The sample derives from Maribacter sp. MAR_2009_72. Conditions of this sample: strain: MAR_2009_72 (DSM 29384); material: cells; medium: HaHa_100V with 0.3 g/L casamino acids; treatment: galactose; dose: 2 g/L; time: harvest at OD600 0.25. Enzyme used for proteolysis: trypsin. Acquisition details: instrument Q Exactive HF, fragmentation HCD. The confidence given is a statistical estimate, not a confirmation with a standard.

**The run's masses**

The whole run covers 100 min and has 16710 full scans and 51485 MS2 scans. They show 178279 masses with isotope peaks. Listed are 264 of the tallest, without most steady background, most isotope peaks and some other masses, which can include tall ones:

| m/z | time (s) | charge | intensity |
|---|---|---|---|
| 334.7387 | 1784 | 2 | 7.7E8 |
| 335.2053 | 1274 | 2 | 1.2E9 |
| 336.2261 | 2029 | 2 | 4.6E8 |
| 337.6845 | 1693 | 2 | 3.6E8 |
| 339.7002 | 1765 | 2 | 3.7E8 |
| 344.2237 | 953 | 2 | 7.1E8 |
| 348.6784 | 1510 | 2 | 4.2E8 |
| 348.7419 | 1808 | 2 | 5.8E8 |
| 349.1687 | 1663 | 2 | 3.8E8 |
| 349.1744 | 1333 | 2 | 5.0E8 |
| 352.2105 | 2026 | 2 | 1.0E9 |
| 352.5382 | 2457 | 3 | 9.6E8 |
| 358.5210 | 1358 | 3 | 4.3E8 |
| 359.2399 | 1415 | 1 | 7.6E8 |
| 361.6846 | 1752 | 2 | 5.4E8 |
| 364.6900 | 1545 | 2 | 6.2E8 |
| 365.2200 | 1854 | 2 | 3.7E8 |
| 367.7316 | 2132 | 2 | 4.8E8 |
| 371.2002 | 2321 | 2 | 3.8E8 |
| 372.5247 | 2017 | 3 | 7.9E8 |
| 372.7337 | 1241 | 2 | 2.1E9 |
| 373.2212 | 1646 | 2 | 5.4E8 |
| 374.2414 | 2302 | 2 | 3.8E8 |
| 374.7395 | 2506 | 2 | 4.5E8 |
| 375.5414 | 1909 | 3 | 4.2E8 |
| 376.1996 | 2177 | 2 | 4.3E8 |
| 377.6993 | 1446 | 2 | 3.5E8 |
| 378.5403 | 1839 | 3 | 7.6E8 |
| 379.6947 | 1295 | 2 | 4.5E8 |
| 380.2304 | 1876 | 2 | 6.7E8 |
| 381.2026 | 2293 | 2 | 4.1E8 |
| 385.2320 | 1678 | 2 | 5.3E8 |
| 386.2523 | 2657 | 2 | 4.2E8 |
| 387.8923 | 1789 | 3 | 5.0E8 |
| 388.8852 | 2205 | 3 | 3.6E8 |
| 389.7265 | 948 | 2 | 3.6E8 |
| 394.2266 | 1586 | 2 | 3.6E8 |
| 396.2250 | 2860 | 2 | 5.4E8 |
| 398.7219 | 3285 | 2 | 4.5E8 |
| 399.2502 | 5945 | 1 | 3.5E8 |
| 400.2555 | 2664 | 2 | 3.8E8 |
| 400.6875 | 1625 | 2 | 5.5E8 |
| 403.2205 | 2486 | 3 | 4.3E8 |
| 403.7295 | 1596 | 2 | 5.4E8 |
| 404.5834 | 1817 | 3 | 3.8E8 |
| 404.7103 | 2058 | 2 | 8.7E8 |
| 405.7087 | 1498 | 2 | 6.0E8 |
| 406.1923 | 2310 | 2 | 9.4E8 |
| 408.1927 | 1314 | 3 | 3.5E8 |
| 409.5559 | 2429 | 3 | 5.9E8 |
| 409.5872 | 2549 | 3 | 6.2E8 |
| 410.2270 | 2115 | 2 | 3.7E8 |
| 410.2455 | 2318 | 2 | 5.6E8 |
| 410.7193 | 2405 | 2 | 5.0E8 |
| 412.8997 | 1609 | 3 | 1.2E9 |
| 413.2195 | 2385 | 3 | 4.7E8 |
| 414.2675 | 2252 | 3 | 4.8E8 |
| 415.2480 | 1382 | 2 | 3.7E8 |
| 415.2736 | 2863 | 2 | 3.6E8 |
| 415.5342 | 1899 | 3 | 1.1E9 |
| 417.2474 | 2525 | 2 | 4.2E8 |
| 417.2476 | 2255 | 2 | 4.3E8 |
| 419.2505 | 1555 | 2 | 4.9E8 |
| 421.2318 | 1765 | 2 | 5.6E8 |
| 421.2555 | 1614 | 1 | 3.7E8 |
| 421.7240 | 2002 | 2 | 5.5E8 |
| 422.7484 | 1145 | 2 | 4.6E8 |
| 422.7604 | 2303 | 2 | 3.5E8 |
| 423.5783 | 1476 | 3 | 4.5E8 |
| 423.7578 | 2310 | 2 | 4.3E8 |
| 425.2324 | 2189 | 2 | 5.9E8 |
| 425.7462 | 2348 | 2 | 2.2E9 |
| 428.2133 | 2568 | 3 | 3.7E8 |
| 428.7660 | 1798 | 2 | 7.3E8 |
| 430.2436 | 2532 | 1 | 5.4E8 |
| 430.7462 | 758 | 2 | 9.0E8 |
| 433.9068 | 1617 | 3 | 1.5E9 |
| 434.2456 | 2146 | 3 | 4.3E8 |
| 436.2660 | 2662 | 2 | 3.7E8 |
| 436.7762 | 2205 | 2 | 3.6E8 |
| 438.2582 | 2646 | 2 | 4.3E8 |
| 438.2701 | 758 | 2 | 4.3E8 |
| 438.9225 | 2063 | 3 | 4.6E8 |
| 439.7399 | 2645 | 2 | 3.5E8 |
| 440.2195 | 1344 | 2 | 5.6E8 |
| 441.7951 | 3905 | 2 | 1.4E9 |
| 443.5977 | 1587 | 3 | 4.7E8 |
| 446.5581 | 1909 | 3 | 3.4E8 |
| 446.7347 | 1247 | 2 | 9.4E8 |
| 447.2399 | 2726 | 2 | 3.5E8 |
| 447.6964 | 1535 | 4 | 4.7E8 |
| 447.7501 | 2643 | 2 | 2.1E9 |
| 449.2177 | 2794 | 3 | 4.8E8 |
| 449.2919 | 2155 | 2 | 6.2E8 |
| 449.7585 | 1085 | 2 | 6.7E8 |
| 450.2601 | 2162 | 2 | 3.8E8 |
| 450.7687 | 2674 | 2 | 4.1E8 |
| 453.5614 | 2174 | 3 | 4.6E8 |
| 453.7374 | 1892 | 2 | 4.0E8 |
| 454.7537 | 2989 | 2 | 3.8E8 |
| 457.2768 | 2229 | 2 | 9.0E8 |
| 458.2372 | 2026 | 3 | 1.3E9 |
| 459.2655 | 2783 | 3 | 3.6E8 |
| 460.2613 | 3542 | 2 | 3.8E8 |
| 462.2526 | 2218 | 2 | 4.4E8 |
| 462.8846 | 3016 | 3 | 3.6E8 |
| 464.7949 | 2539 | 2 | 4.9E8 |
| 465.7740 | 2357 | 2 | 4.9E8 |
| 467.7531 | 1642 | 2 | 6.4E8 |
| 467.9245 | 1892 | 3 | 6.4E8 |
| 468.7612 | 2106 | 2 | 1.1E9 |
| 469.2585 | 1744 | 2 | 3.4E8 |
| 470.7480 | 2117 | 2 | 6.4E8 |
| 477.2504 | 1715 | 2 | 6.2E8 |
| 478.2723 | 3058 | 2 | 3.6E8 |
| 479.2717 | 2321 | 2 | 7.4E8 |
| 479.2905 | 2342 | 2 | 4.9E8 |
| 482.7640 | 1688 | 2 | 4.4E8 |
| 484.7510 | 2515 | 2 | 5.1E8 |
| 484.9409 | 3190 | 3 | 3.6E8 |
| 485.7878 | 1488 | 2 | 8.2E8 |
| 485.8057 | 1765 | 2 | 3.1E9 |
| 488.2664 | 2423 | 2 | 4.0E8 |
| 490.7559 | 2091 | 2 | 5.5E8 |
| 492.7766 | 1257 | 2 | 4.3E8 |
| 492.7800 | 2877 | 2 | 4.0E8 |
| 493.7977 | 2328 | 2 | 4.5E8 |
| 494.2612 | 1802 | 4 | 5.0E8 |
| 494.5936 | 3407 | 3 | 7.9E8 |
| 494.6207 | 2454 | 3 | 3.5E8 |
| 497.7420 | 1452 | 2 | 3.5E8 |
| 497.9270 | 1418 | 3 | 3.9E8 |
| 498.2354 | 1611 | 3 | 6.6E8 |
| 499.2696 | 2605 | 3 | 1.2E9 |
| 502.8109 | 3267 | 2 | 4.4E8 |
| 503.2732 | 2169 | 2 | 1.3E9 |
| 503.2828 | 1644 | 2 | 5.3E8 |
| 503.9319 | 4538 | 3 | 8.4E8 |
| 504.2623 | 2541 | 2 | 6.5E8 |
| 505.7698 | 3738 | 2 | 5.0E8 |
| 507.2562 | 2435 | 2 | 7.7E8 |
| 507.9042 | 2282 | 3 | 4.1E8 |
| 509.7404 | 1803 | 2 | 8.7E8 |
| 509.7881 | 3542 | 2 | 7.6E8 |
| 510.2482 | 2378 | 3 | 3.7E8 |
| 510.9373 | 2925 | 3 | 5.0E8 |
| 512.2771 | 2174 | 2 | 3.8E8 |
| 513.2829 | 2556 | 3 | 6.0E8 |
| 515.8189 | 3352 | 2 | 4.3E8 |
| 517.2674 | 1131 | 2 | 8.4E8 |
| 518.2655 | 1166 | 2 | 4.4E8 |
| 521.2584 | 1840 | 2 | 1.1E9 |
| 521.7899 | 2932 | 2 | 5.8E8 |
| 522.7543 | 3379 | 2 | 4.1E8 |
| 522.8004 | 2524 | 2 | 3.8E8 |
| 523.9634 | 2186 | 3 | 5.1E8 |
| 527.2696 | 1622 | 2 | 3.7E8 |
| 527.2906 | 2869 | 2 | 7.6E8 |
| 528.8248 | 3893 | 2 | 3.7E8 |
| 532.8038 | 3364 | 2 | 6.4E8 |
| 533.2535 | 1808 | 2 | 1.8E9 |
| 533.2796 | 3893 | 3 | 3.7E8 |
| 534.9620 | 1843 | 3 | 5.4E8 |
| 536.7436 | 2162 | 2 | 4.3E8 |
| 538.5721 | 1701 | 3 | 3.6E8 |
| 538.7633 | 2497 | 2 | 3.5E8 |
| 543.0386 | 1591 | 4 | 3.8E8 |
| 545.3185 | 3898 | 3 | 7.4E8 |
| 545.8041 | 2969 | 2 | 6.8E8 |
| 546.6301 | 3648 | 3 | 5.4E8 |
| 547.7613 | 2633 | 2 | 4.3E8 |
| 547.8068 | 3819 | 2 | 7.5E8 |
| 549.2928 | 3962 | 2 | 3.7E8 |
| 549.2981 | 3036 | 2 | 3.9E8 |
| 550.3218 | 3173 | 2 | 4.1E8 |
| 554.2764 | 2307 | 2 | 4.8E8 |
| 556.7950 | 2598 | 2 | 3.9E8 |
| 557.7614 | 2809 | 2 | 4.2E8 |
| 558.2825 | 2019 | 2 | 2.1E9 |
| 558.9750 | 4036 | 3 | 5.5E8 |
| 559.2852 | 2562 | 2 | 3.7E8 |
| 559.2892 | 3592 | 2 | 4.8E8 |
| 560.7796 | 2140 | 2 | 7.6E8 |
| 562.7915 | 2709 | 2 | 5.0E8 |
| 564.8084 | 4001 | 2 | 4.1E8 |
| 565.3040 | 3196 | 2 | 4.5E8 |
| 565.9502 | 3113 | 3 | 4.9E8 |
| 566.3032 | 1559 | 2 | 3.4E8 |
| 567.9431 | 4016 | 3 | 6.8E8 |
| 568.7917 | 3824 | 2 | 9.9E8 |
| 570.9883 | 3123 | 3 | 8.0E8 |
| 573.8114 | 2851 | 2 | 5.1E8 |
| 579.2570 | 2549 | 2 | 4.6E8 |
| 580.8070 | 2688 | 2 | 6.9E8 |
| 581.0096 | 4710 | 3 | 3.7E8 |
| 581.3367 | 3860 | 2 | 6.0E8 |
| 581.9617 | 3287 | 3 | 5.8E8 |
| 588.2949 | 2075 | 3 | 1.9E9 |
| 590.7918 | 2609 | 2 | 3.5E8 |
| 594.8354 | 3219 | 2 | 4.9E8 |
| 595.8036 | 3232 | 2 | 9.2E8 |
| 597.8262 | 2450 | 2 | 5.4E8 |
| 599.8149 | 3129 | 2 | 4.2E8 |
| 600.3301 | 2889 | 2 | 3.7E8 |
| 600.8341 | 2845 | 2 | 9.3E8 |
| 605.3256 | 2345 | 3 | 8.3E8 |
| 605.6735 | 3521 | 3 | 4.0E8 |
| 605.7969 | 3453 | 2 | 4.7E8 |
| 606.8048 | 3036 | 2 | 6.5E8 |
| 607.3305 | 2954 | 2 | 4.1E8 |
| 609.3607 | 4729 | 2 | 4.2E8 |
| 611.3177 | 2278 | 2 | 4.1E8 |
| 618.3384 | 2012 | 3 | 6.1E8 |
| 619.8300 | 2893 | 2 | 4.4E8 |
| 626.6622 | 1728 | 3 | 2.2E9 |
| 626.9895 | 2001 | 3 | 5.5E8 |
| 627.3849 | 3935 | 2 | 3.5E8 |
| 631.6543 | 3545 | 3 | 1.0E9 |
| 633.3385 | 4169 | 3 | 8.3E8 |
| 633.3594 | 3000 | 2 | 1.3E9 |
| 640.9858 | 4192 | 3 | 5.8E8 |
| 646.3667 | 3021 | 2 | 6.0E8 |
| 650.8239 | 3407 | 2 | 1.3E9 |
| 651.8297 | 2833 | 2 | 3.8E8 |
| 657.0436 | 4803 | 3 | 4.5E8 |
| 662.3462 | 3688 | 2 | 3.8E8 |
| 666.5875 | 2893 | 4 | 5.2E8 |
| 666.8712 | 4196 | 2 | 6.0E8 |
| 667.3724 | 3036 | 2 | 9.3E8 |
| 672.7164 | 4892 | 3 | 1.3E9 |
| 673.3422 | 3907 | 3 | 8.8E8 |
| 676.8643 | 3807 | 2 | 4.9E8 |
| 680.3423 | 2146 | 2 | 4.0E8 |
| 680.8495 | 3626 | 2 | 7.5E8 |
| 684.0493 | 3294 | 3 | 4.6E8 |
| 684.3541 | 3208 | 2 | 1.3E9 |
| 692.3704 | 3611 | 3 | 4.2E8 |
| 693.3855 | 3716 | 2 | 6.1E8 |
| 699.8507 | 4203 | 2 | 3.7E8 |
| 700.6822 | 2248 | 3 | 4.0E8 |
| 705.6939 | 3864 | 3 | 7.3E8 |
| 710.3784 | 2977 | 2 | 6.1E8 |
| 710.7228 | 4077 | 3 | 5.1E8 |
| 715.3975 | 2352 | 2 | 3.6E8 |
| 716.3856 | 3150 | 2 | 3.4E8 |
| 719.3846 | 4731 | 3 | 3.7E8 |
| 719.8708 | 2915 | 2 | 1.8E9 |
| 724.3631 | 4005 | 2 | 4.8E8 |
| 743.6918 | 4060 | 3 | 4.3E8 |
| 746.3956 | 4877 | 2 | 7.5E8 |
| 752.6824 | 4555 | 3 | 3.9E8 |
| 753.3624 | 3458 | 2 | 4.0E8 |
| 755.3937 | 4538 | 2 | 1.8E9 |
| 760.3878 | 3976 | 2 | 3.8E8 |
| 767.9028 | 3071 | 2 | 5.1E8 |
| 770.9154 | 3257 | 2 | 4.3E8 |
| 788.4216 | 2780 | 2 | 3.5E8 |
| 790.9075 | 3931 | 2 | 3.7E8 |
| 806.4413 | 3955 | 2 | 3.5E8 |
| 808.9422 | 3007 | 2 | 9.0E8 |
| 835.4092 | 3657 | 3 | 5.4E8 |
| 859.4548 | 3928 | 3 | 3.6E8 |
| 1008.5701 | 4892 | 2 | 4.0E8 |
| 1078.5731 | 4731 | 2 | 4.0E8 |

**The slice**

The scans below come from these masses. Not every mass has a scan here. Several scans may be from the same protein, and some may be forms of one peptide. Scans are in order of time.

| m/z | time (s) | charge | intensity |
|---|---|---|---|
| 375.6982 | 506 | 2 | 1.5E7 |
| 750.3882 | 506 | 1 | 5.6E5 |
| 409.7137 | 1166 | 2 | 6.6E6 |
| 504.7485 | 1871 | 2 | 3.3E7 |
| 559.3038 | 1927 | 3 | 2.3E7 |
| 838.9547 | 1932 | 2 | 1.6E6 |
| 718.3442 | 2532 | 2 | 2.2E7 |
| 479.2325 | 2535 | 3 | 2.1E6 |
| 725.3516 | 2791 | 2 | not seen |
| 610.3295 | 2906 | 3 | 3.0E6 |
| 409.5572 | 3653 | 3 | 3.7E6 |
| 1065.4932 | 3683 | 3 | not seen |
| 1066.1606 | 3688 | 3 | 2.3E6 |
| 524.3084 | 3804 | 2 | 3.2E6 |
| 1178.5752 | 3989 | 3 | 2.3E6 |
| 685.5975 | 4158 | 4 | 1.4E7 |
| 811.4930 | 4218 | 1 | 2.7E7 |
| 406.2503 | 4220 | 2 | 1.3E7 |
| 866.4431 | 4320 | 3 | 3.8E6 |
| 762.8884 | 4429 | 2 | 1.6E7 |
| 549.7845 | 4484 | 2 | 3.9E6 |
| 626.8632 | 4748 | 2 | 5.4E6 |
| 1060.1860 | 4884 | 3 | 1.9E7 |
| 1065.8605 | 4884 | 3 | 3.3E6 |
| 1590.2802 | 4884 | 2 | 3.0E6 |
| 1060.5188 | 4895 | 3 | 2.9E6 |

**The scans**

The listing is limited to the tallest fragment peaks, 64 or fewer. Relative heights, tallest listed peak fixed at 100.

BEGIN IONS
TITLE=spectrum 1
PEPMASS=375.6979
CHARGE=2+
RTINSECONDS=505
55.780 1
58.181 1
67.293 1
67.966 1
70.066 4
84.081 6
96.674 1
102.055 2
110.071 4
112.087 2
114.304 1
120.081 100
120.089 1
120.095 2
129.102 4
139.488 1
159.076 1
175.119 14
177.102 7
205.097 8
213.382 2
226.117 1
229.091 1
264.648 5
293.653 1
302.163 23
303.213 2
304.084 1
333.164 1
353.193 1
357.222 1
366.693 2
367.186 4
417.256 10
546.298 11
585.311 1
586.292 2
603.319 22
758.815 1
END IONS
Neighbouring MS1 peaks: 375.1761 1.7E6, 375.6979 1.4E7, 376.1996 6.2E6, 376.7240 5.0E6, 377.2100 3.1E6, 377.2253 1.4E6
Top candidate: FGGDARK, probability 85%
From: Cell division protein FtsX (CJ263_10175, A0A223V5H1, Maribacter cobaltidurans)
Annotation: 303.213: y2; 546.298: y5; 603.319: y6; 302.163: y6++; 205.097: b2; 129.102: y1-H2O; 357.222: y3-NH3; 264.648: y5-H2O++; 585.311: y6-H2O; 586.292: y6-NH3; 293.653: y6-NH3++; 177.102: a2; 366.693: prec-H2O++; 367.186: prec-NH3++; 84.081: imm K-NH3; 112.087: imm R-NH3; 120.081: imm F

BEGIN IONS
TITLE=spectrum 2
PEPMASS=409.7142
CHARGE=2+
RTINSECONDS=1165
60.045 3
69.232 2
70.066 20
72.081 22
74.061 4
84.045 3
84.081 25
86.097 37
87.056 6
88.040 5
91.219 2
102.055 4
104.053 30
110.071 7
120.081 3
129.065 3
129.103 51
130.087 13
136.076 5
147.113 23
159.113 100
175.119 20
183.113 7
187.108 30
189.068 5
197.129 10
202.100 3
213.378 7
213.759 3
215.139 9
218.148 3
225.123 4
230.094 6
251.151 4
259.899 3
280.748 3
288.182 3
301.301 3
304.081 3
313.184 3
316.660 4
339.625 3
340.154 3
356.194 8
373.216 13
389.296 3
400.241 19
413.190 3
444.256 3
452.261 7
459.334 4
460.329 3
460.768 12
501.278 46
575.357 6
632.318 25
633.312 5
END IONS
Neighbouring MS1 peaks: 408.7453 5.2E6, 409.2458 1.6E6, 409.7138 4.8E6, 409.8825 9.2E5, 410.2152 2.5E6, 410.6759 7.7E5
Top candidate: SVMGAPTR, probability 98%
Annotation: 175.119: y1; 373.216: y3; 444.256: y4; 501.278: y5; 632.318: y6; 316.660: y6++; 187.108: b2; 356.194: y3-NH3; 60.045: a1; 159.113: a2; 129.065: internal-GA; 189.068: internal-MG; 70.066: imm P; 72.081: imm V; 74.061: imm T; 104.053: imm M

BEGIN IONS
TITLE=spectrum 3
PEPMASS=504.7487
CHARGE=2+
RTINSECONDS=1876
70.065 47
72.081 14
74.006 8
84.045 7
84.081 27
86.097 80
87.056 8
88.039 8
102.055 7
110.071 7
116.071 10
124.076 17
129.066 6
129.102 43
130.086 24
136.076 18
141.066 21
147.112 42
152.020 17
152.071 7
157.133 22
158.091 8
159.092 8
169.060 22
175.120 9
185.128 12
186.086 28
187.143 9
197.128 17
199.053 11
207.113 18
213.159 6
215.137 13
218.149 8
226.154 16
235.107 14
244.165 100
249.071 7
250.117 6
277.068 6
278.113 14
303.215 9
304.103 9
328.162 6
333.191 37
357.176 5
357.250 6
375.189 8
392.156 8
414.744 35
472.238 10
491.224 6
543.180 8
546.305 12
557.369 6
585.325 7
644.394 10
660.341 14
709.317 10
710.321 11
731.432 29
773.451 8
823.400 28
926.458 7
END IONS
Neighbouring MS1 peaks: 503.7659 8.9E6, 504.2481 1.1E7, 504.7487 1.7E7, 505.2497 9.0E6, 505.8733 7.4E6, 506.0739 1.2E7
Top candidate: ANYNNVWK, probability 99%
Annotation: 147.112: y1; 333.191: y2; 546.305: y4; 660.341: y5; 823.400: y6; 186.086: b2; 129.102: y1-H2O; 130.086: y1-NH3; 169.060: b2-NH3; 158.091: a2; 328.162: internal-NNV; 392.156: internal-NYN; 491.224: internal-YNNV; 72.081: imm V; 84.081: imm K-NH3; 87.056: imm N; 136.076: imm Y; 159.092: imm W

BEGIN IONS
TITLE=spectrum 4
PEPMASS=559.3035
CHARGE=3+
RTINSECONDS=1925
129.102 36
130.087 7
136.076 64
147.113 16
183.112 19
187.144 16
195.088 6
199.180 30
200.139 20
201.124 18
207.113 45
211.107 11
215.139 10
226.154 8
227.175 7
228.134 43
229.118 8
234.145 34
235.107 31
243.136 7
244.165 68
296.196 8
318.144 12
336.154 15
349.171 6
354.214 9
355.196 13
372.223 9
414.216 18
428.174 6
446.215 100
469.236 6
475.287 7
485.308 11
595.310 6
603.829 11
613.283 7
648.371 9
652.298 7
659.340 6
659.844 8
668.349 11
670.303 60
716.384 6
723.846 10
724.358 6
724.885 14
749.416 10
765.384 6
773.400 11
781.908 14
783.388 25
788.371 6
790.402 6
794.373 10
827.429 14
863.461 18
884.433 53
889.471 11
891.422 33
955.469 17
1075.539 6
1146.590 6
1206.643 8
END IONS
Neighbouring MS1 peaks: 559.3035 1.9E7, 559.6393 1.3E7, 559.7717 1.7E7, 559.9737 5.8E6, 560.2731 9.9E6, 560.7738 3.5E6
Top candidate: INLETNKNTYIQPK, probability 99%
Annotation: 147.113: y1; 244.165: y2; 372.223: y3; 485.308: y4; 648.371: y5; 749.416: y6; 863.461: y7; 1206.643: y10; 603.829: y10++; 668.349: y11++; 724.885: y12++; 781.908: y13++; 228.134: b2; 129.102: y1-H2O; 130.087: y1-NH3; 226.154: y2-H2O; 354.214: y3-H2O; 355.196: y3-NH3; 595.310: y10-NH3++; 659.340: y11-H2O++; 716.384: y12-NH3++; 773.400: y13-NH3++; 211.107: b2-NH3; 200.139: a2; 136.076: imm Y; 659.844: y11-H2O++ M+1
Probably mixed in: YATLGTYDSK, charge 2, m/z 559.77; its peaks: 234.145: y2; 235.107: b2; 336.154: b3; 349.171: y3; 613.283: y5; 670.303: y6; 783.388: y7; 884.433: y8; 955.469: y9

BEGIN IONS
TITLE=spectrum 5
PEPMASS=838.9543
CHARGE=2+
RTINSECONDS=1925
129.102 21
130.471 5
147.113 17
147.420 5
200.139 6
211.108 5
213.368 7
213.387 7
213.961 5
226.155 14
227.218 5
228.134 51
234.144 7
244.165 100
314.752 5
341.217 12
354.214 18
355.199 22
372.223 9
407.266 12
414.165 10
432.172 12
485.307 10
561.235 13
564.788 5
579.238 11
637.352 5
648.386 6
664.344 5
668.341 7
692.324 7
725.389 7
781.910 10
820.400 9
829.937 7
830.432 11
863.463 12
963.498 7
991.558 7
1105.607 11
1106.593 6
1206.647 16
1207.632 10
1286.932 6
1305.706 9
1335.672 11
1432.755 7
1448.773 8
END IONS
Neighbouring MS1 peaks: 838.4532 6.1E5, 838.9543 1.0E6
Top candidate: INLETNKNTYIQPK selected as M+1, probability 99%
Annotation: 147.113: y1; 244.165: y2; 372.223: y3; 485.307: y4; 863.463: y7; 991.558: y8; 1105.607: y9; 1206.647: y10; 1335.672: y11; 668.341: y11++; 1448.773: y12; 781.910: y13++; 228.134: b2; 341.217: b3; 1432.755: b12; 129.102: y1-H2O; 226.155: y2-H2O; 354.214: y3-H2O; 355.199: y3-NH3; 211.108: b2-NH3; 200.139: a2; 829.937: prec-NH3++; 830.432: prec-NH3++ M+1

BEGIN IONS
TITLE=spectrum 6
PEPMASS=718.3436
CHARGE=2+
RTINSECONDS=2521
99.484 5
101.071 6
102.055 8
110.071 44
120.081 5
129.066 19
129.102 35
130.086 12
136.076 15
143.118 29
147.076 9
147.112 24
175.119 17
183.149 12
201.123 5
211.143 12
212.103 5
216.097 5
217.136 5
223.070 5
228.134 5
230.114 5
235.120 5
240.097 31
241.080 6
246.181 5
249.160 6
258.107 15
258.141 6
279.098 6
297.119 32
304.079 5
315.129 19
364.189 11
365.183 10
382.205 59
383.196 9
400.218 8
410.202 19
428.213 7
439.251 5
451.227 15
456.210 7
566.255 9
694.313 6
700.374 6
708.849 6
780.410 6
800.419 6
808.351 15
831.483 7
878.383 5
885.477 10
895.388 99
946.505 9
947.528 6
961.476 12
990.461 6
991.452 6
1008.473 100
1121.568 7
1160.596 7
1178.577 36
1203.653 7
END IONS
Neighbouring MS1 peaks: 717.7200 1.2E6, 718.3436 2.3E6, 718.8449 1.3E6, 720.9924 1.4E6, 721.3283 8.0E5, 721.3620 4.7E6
Top candidate: EQGIISNQDFER, probability 99%
Annotation: 175.119: y1; 451.227: y3; 566.255: y4; 694.313: y5; 808.351: y6; 895.388: y7; 1008.473: y8; 1178.577: y10; 258.107: b2; 315.129: b3; 428.213: b4; 990.461: y8-H2O; 991.452: y8-NH3; 240.097: b2-H2O; 241.080: b2-NH3; 297.119: b3-H2O; 410.202: b4-H2O; 102.055: a1; 230.114: a2; 400.218: a4; 201.123: internal-IS; 101.071: imm Q; 120.081: imm F

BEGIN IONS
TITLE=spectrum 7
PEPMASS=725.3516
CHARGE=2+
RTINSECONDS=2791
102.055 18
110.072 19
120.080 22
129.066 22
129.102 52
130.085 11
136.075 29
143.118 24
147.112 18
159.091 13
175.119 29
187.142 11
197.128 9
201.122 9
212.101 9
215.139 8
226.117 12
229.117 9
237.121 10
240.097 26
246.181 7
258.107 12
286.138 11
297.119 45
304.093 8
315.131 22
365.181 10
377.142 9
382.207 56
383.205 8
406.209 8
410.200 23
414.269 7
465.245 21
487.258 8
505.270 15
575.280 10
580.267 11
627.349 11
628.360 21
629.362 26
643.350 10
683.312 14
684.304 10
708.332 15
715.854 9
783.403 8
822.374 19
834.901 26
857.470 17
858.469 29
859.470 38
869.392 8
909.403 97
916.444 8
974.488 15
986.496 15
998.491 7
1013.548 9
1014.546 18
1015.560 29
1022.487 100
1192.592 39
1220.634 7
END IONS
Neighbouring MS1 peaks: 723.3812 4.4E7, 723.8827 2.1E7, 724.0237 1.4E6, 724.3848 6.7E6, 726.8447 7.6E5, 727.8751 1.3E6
Relative to scan 6, the neutral mass is about 14.02 Da heavier. Recurring here: scan 6's b2, b3 and y1. Moved by the same mass: that scan's y3 to 465.245, y4 to 580.267, y5 to 708.332, y6 to 822.374, y7 to 909.403.
Top candidate: EQGIISNQDFE[Methyl]R, probability 85%
Annotation: 175.119: y1; 465.245: y3; 580.267: y4; 708.332: y5; 822.374: y6; 909.403: y7; 1022.487: y8; 1192.592: y10; 258.107: b2; 315.131: b3; 240.097: b2-H2O; 297.119: b3-H2O; 410.200: b4-H2O; 102.055: a1; 120.080: imm F

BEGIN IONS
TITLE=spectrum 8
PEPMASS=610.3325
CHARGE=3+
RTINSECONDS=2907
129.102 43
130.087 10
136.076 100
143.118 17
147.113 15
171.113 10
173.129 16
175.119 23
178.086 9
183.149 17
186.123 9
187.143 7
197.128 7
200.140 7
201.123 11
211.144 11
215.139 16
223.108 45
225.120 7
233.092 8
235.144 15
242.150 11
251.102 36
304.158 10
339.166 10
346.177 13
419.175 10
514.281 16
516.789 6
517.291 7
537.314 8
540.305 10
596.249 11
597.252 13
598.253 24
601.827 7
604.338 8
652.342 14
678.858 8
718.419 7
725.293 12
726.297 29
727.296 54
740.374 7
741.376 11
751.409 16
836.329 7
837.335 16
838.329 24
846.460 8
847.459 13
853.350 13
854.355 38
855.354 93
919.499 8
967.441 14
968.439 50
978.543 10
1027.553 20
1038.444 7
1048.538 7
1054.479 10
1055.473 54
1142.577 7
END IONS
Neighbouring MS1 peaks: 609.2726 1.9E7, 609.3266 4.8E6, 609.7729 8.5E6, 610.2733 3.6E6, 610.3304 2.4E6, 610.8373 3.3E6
Top candidate: VYPLTIDPAQEEGLRK, probability 70%
Annotation: 147.113: y1; 1027.553: y9; 514.281: y9++; 1142.577: y10; 678.858: y12++; 129.102: y1-H2O; 130.087: y1-NH3; 200.140: y3-NH3++; 235.144: a2; 136.076: imm Y
Probably mixed in: ELNLVDSFRK, charge 2, m/z 610.84; its peaks: 537.314: y4; 652.342: y5; 751.409: y6; 978.543: y8

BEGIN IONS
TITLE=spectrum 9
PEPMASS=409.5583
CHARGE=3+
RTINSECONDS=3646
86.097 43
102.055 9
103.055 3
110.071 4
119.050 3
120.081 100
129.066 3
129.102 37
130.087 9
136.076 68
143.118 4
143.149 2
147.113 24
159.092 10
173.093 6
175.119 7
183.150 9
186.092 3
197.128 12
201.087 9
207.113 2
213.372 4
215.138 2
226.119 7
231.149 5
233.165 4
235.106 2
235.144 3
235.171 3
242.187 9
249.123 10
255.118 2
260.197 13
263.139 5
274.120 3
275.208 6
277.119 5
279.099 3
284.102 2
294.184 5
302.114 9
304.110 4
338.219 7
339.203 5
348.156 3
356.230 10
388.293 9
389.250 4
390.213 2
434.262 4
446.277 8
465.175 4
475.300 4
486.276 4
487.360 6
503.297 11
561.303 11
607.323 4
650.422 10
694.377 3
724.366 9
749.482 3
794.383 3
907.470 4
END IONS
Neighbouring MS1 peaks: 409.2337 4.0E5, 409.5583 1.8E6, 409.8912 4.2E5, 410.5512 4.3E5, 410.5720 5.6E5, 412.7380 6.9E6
Top candidate: KNLFYDWLK, probability 99%
From: GH3 auxin-responsive promoter (SAMN05192540_1808, A0A1H4N142, Maribacter dokdonensis)
Annotation: 147.113: y1; 260.197: y2; 446.277: y3; 561.303: y4; 724.366: y5; 356.230: b3; 503.297: b4; 129.102: y1-H2O; 130.087: y1-NH3; 242.187: y2-H2O; 226.119: b2-NH3; 338.219: b3-H2O; 339.203: b3-NH3; 486.276: b4-NH3; 475.300: a4; 274.120: internal-DW-CO; 279.099: internal-YD; 302.114: internal-DW; 465.175: internal-YDW; 86.097: imm L/I; 120.081: imm F; 136.076: imm Y; 159.092: imm W

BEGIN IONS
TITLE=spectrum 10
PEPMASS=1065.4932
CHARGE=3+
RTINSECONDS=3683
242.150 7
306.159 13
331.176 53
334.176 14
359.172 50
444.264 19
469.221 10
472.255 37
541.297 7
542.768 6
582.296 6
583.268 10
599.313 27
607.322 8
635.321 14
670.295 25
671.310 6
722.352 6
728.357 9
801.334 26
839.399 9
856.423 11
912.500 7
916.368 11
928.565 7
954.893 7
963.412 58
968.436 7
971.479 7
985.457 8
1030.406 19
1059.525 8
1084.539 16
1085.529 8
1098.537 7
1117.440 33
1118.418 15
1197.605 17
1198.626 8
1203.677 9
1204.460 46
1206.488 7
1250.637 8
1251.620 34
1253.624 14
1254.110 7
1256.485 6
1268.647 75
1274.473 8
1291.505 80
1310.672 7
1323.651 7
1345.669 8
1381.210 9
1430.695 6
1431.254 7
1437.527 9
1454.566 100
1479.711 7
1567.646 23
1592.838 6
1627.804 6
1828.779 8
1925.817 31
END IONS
Top candidate: VAIEQEKGDNLAPGGFIYSSSNDMSNYMR selected as M+1, probability 99%
Annotation: 306.159: y2; 469.221: y3; 583.268: y4; 670.295: y5; 801.334: y6; 916.368: y7; 1030.406: y8; 1117.440: y9; 1204.460: y10; 1291.505: y11; 1454.566: y12; 1567.646: y13; 1828.779: y16; 1925.817: y17; 963.412: y17++; 541.297: b5; 1084.539: b10; 542.768: b10++; 1197.605: b11; 599.313: b11++; 1268.647: b12; 1274.473: y11-NH3; 1437.527: y12-NH3; 954.893: y17-NH3++; 1250.637: b12-H2O; 1251.620: b12-NH3; 359.172: internal-PGGF; 472.255: internal-PGGFI; 635.321: internal-PGGFIY

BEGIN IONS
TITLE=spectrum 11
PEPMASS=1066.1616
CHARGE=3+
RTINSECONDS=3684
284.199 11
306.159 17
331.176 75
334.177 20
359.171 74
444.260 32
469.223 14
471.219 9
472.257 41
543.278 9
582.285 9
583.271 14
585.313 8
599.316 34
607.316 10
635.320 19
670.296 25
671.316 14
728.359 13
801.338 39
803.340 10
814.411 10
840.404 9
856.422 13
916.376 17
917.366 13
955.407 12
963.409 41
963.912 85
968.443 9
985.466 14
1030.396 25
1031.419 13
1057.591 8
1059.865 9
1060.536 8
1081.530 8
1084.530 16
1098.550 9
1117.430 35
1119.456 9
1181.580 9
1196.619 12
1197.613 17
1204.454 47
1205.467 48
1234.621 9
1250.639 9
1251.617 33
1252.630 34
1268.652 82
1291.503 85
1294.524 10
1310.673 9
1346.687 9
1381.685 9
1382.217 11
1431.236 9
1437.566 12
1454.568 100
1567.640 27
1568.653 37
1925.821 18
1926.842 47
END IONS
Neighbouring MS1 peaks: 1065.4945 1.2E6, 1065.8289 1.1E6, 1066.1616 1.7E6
Top candidate: VAIEQEKGDNLAPGGFIYSSSNDMSNYMR selected as M+3, probability 99%
Annotation: 306.159: y2; 469.223: y3; 583.271: y4; 670.296: y5; 801.338: y6; 916.376: y7; 1030.396: y8; 1117.430: y9; 1204.454: y10; 1291.503: y11; 1454.568: y12; 1567.640: y13; 1925.821: y17; 963.409: y17++; 284.199: b3; 1084.530: b10; 1197.613: b11; 599.316: b11++; 1268.652: b12; 1437.566: y12-NH3; 1250.639: b12-H2O; 1251.617: b12-NH3; 359.171: internal-PGGF; 472.257: internal-PGGFI; 635.320: internal-PGGFIY; 963.912: y17++ M+1; 1205.467: y10 M+1; 1252.630: b12-NH3 M+1; 1568.653: y13 M+1

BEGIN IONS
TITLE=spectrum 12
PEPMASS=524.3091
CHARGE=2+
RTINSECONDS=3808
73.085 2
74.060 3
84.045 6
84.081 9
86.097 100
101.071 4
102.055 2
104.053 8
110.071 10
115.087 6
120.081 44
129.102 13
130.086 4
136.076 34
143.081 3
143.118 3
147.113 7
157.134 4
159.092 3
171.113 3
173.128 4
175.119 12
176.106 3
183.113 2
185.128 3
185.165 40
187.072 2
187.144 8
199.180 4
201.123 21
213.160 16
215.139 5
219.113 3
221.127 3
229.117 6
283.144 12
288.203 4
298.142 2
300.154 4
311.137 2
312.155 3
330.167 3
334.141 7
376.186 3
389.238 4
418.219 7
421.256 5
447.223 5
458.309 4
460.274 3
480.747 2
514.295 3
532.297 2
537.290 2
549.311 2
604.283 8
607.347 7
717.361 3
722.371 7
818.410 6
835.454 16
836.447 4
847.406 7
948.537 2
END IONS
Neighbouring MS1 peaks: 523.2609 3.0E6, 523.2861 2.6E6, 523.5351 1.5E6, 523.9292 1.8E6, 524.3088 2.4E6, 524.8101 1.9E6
Top candidate: VLLDFALEK, probability 99%
From: DNA 3'-5' helicase (SAMN05192540_0991, A0A1H4KMP2, Maribacter dokdonensis)
Annotation: 147.113: y1; 389.238: y3; 460.274: y4; 607.347: y5; 722.371: y6; 835.454: y7; 948.537: y8; 213.160: b2; 129.102: y1-H2O; 130.086: y1-NH3; 185.165: a2; 157.134: internal-AL-CO; 185.128: internal-AL; 201.123: internal-LD-CO; 219.113: internal-FA; 229.117: internal-LD; 334.141: internal-DFA; 376.186: internal-LDF; 447.223: internal-LDFA; 84.045: imm E-H2O; 84.081: imm K-NH3; 86.097: imm L/I; 102.055: imm E; 120.081: imm F

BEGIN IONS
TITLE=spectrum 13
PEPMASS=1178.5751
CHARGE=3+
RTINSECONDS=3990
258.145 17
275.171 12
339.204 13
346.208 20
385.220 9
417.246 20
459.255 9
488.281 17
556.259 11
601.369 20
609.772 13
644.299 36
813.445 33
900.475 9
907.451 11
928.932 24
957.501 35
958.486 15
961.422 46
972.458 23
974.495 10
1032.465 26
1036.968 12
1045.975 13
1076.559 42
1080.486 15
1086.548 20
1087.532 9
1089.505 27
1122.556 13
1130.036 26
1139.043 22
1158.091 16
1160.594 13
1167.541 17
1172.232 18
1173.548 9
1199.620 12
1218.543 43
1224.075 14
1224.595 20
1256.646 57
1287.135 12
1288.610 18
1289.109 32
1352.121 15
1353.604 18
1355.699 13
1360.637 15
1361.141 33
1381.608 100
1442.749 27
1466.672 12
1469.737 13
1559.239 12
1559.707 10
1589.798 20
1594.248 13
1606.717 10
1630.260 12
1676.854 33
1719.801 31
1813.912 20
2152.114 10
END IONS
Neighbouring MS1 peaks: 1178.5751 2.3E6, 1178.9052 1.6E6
Top candidate: no confident match

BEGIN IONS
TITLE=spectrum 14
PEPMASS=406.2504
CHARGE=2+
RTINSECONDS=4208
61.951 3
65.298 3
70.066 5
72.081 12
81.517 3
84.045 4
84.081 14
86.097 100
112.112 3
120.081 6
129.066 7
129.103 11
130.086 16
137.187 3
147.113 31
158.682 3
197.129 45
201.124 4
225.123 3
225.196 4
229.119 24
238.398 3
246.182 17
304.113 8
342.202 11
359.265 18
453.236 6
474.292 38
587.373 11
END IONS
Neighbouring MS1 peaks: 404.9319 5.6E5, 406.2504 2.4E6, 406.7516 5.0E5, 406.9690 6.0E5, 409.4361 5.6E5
Top candidate: [Gln->pyro-Glu]-QILDLVK, probability 99%
Annotation: 147.113: y1; 246.182: y2; 359.265: y3; 474.292: y4; 587.373: y5; 225.123: b2; 453.236: b4; 129.103: y1-H2O; 130.086: y1-NH3; 84.045: a1; 197.129: a2; 201.124: internal-LD-CO; 229.119: internal-LD; 342.202: internal-ILD; 72.081: imm V; 84.081: imm K-NH3; 86.097: imm L/I

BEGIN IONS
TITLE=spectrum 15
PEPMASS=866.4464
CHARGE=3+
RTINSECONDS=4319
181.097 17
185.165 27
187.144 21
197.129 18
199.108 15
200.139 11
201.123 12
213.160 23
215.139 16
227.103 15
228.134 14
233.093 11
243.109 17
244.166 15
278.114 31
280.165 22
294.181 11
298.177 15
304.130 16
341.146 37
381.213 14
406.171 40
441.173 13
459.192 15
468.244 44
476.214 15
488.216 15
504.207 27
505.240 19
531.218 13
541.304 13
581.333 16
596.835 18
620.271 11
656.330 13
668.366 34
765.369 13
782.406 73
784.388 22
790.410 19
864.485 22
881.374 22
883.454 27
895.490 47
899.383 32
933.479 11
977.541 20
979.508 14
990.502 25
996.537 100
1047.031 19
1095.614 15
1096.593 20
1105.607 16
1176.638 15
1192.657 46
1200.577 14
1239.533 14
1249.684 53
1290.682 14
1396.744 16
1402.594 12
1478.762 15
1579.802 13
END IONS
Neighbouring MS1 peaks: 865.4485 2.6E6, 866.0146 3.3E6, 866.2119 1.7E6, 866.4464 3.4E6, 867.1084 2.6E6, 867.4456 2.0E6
Top candidate: YNQVIDVWTSTNAQLTELAM[Oxidation]KR, probability 90%
Annotation: 977.541: y8; 1105.607: y9; 1176.638: y10; 1290.682: y11; 1478.762: y13; 1579.802: y14; 790.410: y14++; 883.454: y15++; 990.502: y17++; 1047.031: y18++; 1096.593: y19++; 278.114: b2; 406.171: b3; 505.240: b4; 488.216: b4-NH3; 476.214: internal-WTST

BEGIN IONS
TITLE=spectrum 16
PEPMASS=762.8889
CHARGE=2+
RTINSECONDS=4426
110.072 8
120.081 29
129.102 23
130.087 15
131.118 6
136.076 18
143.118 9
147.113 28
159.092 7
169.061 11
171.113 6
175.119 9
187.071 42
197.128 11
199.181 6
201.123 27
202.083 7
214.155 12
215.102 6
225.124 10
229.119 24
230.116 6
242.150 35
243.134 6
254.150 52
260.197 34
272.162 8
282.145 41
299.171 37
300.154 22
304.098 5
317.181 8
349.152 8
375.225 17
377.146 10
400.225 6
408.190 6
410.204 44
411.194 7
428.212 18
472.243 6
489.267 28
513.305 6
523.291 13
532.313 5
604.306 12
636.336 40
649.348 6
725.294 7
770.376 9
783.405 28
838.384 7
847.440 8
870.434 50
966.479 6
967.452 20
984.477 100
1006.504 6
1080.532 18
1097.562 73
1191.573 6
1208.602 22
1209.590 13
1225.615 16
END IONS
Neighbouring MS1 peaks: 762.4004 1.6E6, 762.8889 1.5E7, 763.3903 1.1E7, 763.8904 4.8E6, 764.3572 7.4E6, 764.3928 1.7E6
Top candidate: EGIQLNSFFNDLK, probability 99%
Annotation: 147.113: y1; 260.197: y2; 375.225: y3; 489.267: y4; 636.336: y5; 783.405: y6; 870.434: y7; 984.477: y8; 1097.562: y9; 1225.615: y10; 187.071: b2; 300.154: b3; 428.212: b4; 129.102: y1-H2O; 130.087: y1-NH3; 472.243: y4-NH3; 967.452: y8-NH3; 1080.532: y9-NH3; 1208.602: y10-NH3; 604.306: y10-H2O++; 169.061: b2-H2O; 282.145: b3-H2O; 410.204: b4-H2O; 523.291: b5-H2O; 272.162: a3; 143.118: internal-GI-CO; 171.113: internal-GI; 201.123: internal-DL-CO; 202.083: internal-NS; 214.155: internal-IQ-CO; 229.119: internal-DL; 242.150: internal-IQ; 299.171: internal-GIQ; 349.152: internal-NSF; 377.146: internal-FND; 120.081: imm F

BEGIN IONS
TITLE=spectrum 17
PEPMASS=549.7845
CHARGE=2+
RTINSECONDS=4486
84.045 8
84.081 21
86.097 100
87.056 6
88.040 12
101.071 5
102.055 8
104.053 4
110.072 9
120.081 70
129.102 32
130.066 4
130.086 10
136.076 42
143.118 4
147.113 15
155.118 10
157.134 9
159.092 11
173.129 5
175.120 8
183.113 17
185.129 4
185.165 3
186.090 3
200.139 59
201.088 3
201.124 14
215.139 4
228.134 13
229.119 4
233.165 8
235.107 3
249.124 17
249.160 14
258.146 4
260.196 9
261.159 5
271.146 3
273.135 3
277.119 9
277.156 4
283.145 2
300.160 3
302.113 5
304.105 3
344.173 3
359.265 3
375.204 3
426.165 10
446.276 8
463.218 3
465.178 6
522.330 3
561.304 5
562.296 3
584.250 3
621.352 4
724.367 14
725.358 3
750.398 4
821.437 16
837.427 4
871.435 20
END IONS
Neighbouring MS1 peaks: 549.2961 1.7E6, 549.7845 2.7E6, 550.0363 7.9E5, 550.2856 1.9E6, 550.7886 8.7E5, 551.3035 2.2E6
Relative to scan 9, this peptide measures about 128.10 Da lighter. Shared peaks include that scan's y1, y2, y3, y4 and y5. Shifted by that mass: that scan's b3 to 228.134 (b2 here), b4 to 375.204 (b3 here).
Top candidate: NLFYDWLK, probability 99%
From: GH3 auxin-responsive promoter (SAMN05192540_1808, A0A1H4N142, Maribacter dokdonensis)
Annotation: 147.113: y1; 260.196: y2; 446.276: y3; 561.304: y4; 724.367: y5; 871.435: y6; 228.134: b2; 375.204: b3; 129.102: y1-H2O; 130.086: y1-NH3; 87.056: a1; 200.139: a2; 233.165: internal-LF-CO; 261.159: internal-LF; 302.113: internal-DW; 426.165: internal-FYD; 465.178: internal-YDW; 84.081: imm K-NH3; 86.097: imm L/I; 88.040: imm D; 120.081: imm F; 136.076: imm Y; 159.092: imm W

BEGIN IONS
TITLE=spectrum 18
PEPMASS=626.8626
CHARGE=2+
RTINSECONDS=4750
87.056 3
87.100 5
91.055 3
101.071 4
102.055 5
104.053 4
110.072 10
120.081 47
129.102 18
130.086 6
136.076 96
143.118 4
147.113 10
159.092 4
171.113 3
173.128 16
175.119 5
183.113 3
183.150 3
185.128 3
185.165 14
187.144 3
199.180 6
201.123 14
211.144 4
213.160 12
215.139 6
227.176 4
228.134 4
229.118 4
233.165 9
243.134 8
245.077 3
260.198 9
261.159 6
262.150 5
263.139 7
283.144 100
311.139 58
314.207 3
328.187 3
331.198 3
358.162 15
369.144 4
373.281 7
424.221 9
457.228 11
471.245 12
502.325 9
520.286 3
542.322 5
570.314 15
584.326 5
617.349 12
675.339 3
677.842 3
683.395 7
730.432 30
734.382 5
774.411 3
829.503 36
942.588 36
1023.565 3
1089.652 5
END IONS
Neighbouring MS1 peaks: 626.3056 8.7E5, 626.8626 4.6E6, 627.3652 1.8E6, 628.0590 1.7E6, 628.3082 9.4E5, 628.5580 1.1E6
Top candidate: YFIVLDEILK, probability 99%
From: MutS domain V (SAMN05192545_2931, A0ABY0UTQ9, Maribacter dokdonensis)
Annotation: 147.113: y1; 260.198: y2; 373.281: y3; 502.325: y4; 617.349: y5; 730.432: y6; 829.503: y7; 942.588: y8; 1089.652: y9; 311.139: b2; 424.221: b3; 129.102: y1-H2O; 130.086: y1-NH3; 283.144: a2; 185.165: internal-IV-CO; 199.180: internal-IL-CO; 201.123: internal-LD-CO; 213.160: internal-IV; 215.139: internal-EI-CO; 227.176: internal-IL; 229.118: internal-LD; 233.165: internal-FI-CO; 243.134: internal-EI; 245.077: internal-DE; 261.159: internal-FI; 328.187: internal-VLD; 358.162: internal-LDE; 457.228: internal-VLDE; 471.245: internal-LDEI; 102.055: imm E; 120.081: imm F; 136.076: imm Y

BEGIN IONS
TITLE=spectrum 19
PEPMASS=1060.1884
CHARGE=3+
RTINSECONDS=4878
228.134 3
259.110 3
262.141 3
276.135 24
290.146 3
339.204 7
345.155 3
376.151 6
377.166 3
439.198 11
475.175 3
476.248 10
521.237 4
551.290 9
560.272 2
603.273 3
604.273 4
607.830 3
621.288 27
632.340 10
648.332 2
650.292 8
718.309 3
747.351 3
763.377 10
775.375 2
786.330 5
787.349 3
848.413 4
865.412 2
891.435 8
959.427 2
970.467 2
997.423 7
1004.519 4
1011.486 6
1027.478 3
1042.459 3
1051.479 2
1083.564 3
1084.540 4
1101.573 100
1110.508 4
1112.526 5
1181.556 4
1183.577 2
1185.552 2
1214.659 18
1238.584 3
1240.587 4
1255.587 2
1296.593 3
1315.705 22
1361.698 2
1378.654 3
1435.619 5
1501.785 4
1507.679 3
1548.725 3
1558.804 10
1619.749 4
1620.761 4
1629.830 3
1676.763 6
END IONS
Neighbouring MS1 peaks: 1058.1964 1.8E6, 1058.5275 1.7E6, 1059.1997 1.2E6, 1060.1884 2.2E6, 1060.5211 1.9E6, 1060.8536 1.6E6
Top candidate: FQYPGGPPDTPYDLAGWTLPLQMGVSVDR selected as M+1, probability 99%
Annotation: 290.146: y2; 476.248: y4; 632.340: y6; 763.377: y7; 891.435: y8; 1004.519: y9; 1101.573: y10; 551.290: y10++; 1214.659: y11; 607.830: y11++; 1315.705: y12; 1501.785: y13; 1558.804: y14; 1629.830: y15; 276.135: b2; 439.198: b3; 650.292: b6; 747.351: b7; 959.427: b9; 1435.619: b13; 1619.749: b15; 1676.763: b16; 1083.564: y10-H2O; 1084.540: y10-NH3; 259.110: b2-NH3; 1042.459: b10-H2O; 339.204: internal-PLQ; 345.155: internal-GWT; 376.151: internal-PYD; 521.237: internal-PGGPPD; 560.272: internal-PYDLA; 1620.761: b15 M+1

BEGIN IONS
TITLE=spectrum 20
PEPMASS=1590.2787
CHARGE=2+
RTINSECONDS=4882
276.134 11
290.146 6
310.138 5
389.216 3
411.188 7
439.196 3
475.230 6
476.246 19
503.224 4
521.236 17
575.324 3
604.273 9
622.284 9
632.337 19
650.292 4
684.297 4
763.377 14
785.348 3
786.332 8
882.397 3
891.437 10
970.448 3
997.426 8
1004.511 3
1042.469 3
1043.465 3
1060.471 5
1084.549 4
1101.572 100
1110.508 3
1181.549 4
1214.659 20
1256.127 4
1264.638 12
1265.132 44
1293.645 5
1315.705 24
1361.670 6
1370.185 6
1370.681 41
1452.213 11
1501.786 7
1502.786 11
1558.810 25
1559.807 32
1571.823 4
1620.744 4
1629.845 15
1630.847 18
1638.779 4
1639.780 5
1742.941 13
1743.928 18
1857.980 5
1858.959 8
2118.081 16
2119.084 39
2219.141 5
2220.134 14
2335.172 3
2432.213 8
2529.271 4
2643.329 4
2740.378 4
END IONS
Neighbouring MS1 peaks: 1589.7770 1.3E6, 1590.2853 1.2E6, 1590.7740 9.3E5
Top candidate: FQYPGGPPDTPYDLAGWTLPLQMGVSVDR selected as M+2, probability 99%
Annotation: 290.146: y2; 389.216: y3; 476.246: y4; 575.324: y5; 632.337: y6; 763.377: y7; 891.437: y8; 1004.511: y9; 1101.572: y10; 1214.659: y11; 1315.705: y12; 1501.786: y13; 1558.810: y14; 1629.845: y15; 1742.941: y16; 1857.980: y17; 2118.081: y19; 2219.141: y20; 1264.638: y23++; 1370.185: y26++; 276.134: b2; 439.196: b3; 650.292: b6; 1060.471: b10; 1084.549: y10-NH3; 1256.127: y23-NH3++; 1361.670: y26-NH3++; 1042.469: b10-H2O; 1043.465: b10-NH3; 310.138: internal-PPD; 411.188: internal-PPDT; 521.236: internal-PGGPPD; 1265.132: y23++ M+1; 1370.681: y26++ M+1; 1502.786: y13 M+1; 1559.807: y14 M+1; 1630.847: y15 M+1; 2119.084: y19 M+1; 2220.134: y20 M+1

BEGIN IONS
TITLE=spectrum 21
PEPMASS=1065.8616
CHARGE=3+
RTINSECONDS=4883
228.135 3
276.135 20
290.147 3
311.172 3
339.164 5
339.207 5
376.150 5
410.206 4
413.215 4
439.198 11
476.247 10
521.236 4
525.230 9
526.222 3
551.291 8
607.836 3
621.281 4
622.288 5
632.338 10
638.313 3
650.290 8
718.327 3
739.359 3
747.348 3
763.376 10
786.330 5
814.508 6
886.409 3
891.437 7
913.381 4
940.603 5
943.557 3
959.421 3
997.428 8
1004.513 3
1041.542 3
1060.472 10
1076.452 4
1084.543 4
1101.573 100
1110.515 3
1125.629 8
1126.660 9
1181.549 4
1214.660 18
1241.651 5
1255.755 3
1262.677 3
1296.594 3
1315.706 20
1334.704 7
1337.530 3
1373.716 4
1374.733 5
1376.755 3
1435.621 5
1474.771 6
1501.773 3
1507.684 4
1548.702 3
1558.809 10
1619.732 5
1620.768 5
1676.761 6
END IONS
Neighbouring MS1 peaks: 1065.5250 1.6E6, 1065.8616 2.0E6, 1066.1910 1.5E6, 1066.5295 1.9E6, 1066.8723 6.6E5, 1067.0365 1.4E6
Top candidate: FQYPGGPPDTPYDLAGW[Oxidation]TLPLQMGVSVDR selected as M+2, probability 90%
Annotation: 290.147: y2; 476.247: y4; 632.338: y6; 763.376: y7; 891.437: y8; 1004.513: y9; 1101.573: y10; 551.291: y10++; 1214.660: y11; 607.836: y11++; 1315.706: y12; 276.135: b2; 439.198: b3; 650.290: b6; 747.348: b7; 959.421: b9; 1060.472: b10; 1435.621: b13; 1548.702: b14; 1619.732: b15; 1676.761: b16; 1084.543: y10-NH3; 376.150: internal-PYD; 521.236: internal-PGGPPD

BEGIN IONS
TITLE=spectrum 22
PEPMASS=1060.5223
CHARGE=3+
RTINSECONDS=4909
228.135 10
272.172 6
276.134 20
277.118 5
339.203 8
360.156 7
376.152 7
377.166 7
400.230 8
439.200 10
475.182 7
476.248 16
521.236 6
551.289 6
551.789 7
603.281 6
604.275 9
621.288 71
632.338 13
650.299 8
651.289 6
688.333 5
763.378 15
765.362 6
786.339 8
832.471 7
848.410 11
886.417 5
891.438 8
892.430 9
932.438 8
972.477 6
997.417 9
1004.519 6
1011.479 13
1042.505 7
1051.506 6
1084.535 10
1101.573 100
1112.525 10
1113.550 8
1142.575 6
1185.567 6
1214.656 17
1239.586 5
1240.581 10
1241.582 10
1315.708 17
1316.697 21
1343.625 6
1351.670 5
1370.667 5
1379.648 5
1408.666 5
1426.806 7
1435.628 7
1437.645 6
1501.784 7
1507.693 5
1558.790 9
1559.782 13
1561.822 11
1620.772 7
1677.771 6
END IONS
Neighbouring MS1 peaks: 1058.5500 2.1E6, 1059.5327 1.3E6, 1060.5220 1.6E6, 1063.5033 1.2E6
Top candidate: FQYPGGPPDTPYDLAGWTLPLQMGVSVDR selected as M+2, probability 99%
Annotation: 476.248: y4; 632.338: y6; 763.378: y7; 891.438: y8; 1004.519: y9; 1101.573: y10; 551.289: y10++; 1214.656: y11; 1315.708: y12; 1501.784: y13; 1558.790: y14; 276.134: b2; 439.200: b3; 650.299: b6; 1435.628: b13; 1084.535: y10-NH3; 339.203: internal-PLQ; 376.152: internal-PYD; 521.236: internal-PGGPPD; 551.789: y10++ M+1; 1559.782: y14 M+1

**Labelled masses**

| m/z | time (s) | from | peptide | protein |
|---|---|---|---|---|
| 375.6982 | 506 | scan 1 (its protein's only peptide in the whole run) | FGGDARK | Cell division protein FtsX (A0A223V5H1) (rests on one peptide) |
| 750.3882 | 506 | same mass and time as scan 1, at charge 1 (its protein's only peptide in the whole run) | FGGDARK | Cell division protein FtsX (A0A223V5H1) (rests on one peptide) |
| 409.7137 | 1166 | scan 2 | SVMGAPTR | - |
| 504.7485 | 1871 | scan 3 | ANYNNVWK | - |
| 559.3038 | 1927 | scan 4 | INLETNKNTYIQPK | - |
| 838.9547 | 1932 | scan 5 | INLETNKNTYIQPK selected as M+1 | - |
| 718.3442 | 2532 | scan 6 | EQGIISNQDFER | - |
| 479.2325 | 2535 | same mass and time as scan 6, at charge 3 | EQGIISNQDFER | - |
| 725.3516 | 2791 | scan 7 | EQGIISNQDFE[Methyl]R | - |
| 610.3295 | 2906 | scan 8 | VYPLTIDPAQEEGLRK (uncertain) | - |
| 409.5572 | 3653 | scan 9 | KNLFYDWLK | GH3 auxin-responsive promoter (A0A1H4N142) |
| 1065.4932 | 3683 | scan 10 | VAIEQEKGDNLAPGGFIYSSSNDMSNYMR selected as M+1 | - |
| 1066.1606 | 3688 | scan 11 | VAIEQEKGDNLAPGGFIYSSSNDMSNYMR selected as M+3 | - |
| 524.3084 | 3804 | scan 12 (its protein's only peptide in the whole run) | VLLDFALEK | DNA 3'-5' helicase (A0A1H4KMP2) (rests on one peptide) |
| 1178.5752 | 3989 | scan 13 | not assigned | - |
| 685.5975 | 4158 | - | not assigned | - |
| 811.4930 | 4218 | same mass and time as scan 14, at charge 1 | [Gln->pyro-Glu]-QILDLVK | - |
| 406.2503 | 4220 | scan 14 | [Gln->pyro-Glu]-QILDLVK | - |
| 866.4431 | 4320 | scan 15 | YNQVIDVWTSTNAQLTELAM[Oxidation]KR | - |
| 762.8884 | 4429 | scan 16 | EGIQLNSFFNDLK | - |
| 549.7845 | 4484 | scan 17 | NLFYDWLK | GH3 auxin-responsive promoter (A0A1H4N142) |
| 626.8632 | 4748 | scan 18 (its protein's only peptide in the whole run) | YFIVLDEILK | MutS domain V (A0ABY0UTQ9) (rests on one peptide) |
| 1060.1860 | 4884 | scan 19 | FQYPGGPPDTPYDLAGWTLPLQMGVSVDR selected as M+1 | - |
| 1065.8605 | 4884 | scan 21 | FQYPGGPPDTPYDLAGW[Oxidation]TLPLQMGVSVDR selected as M+2 | - |
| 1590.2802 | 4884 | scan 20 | FQYPGGPPDTPYDLAGWTLPLQMGVSVDR selected as M+2 | - |
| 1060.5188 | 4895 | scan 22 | FQYPGGPPDTPYDLAGWTLPLQMGVSVDR selected as M+2 | - |

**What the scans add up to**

- Scans 9 and 17: 2 peptides of GH3 auxin-responsive promoter (SAMN05192540_1808, A0A1H4N142, Maribacter dokdonensis). These scans cover residues 467-475 of its 504 residues.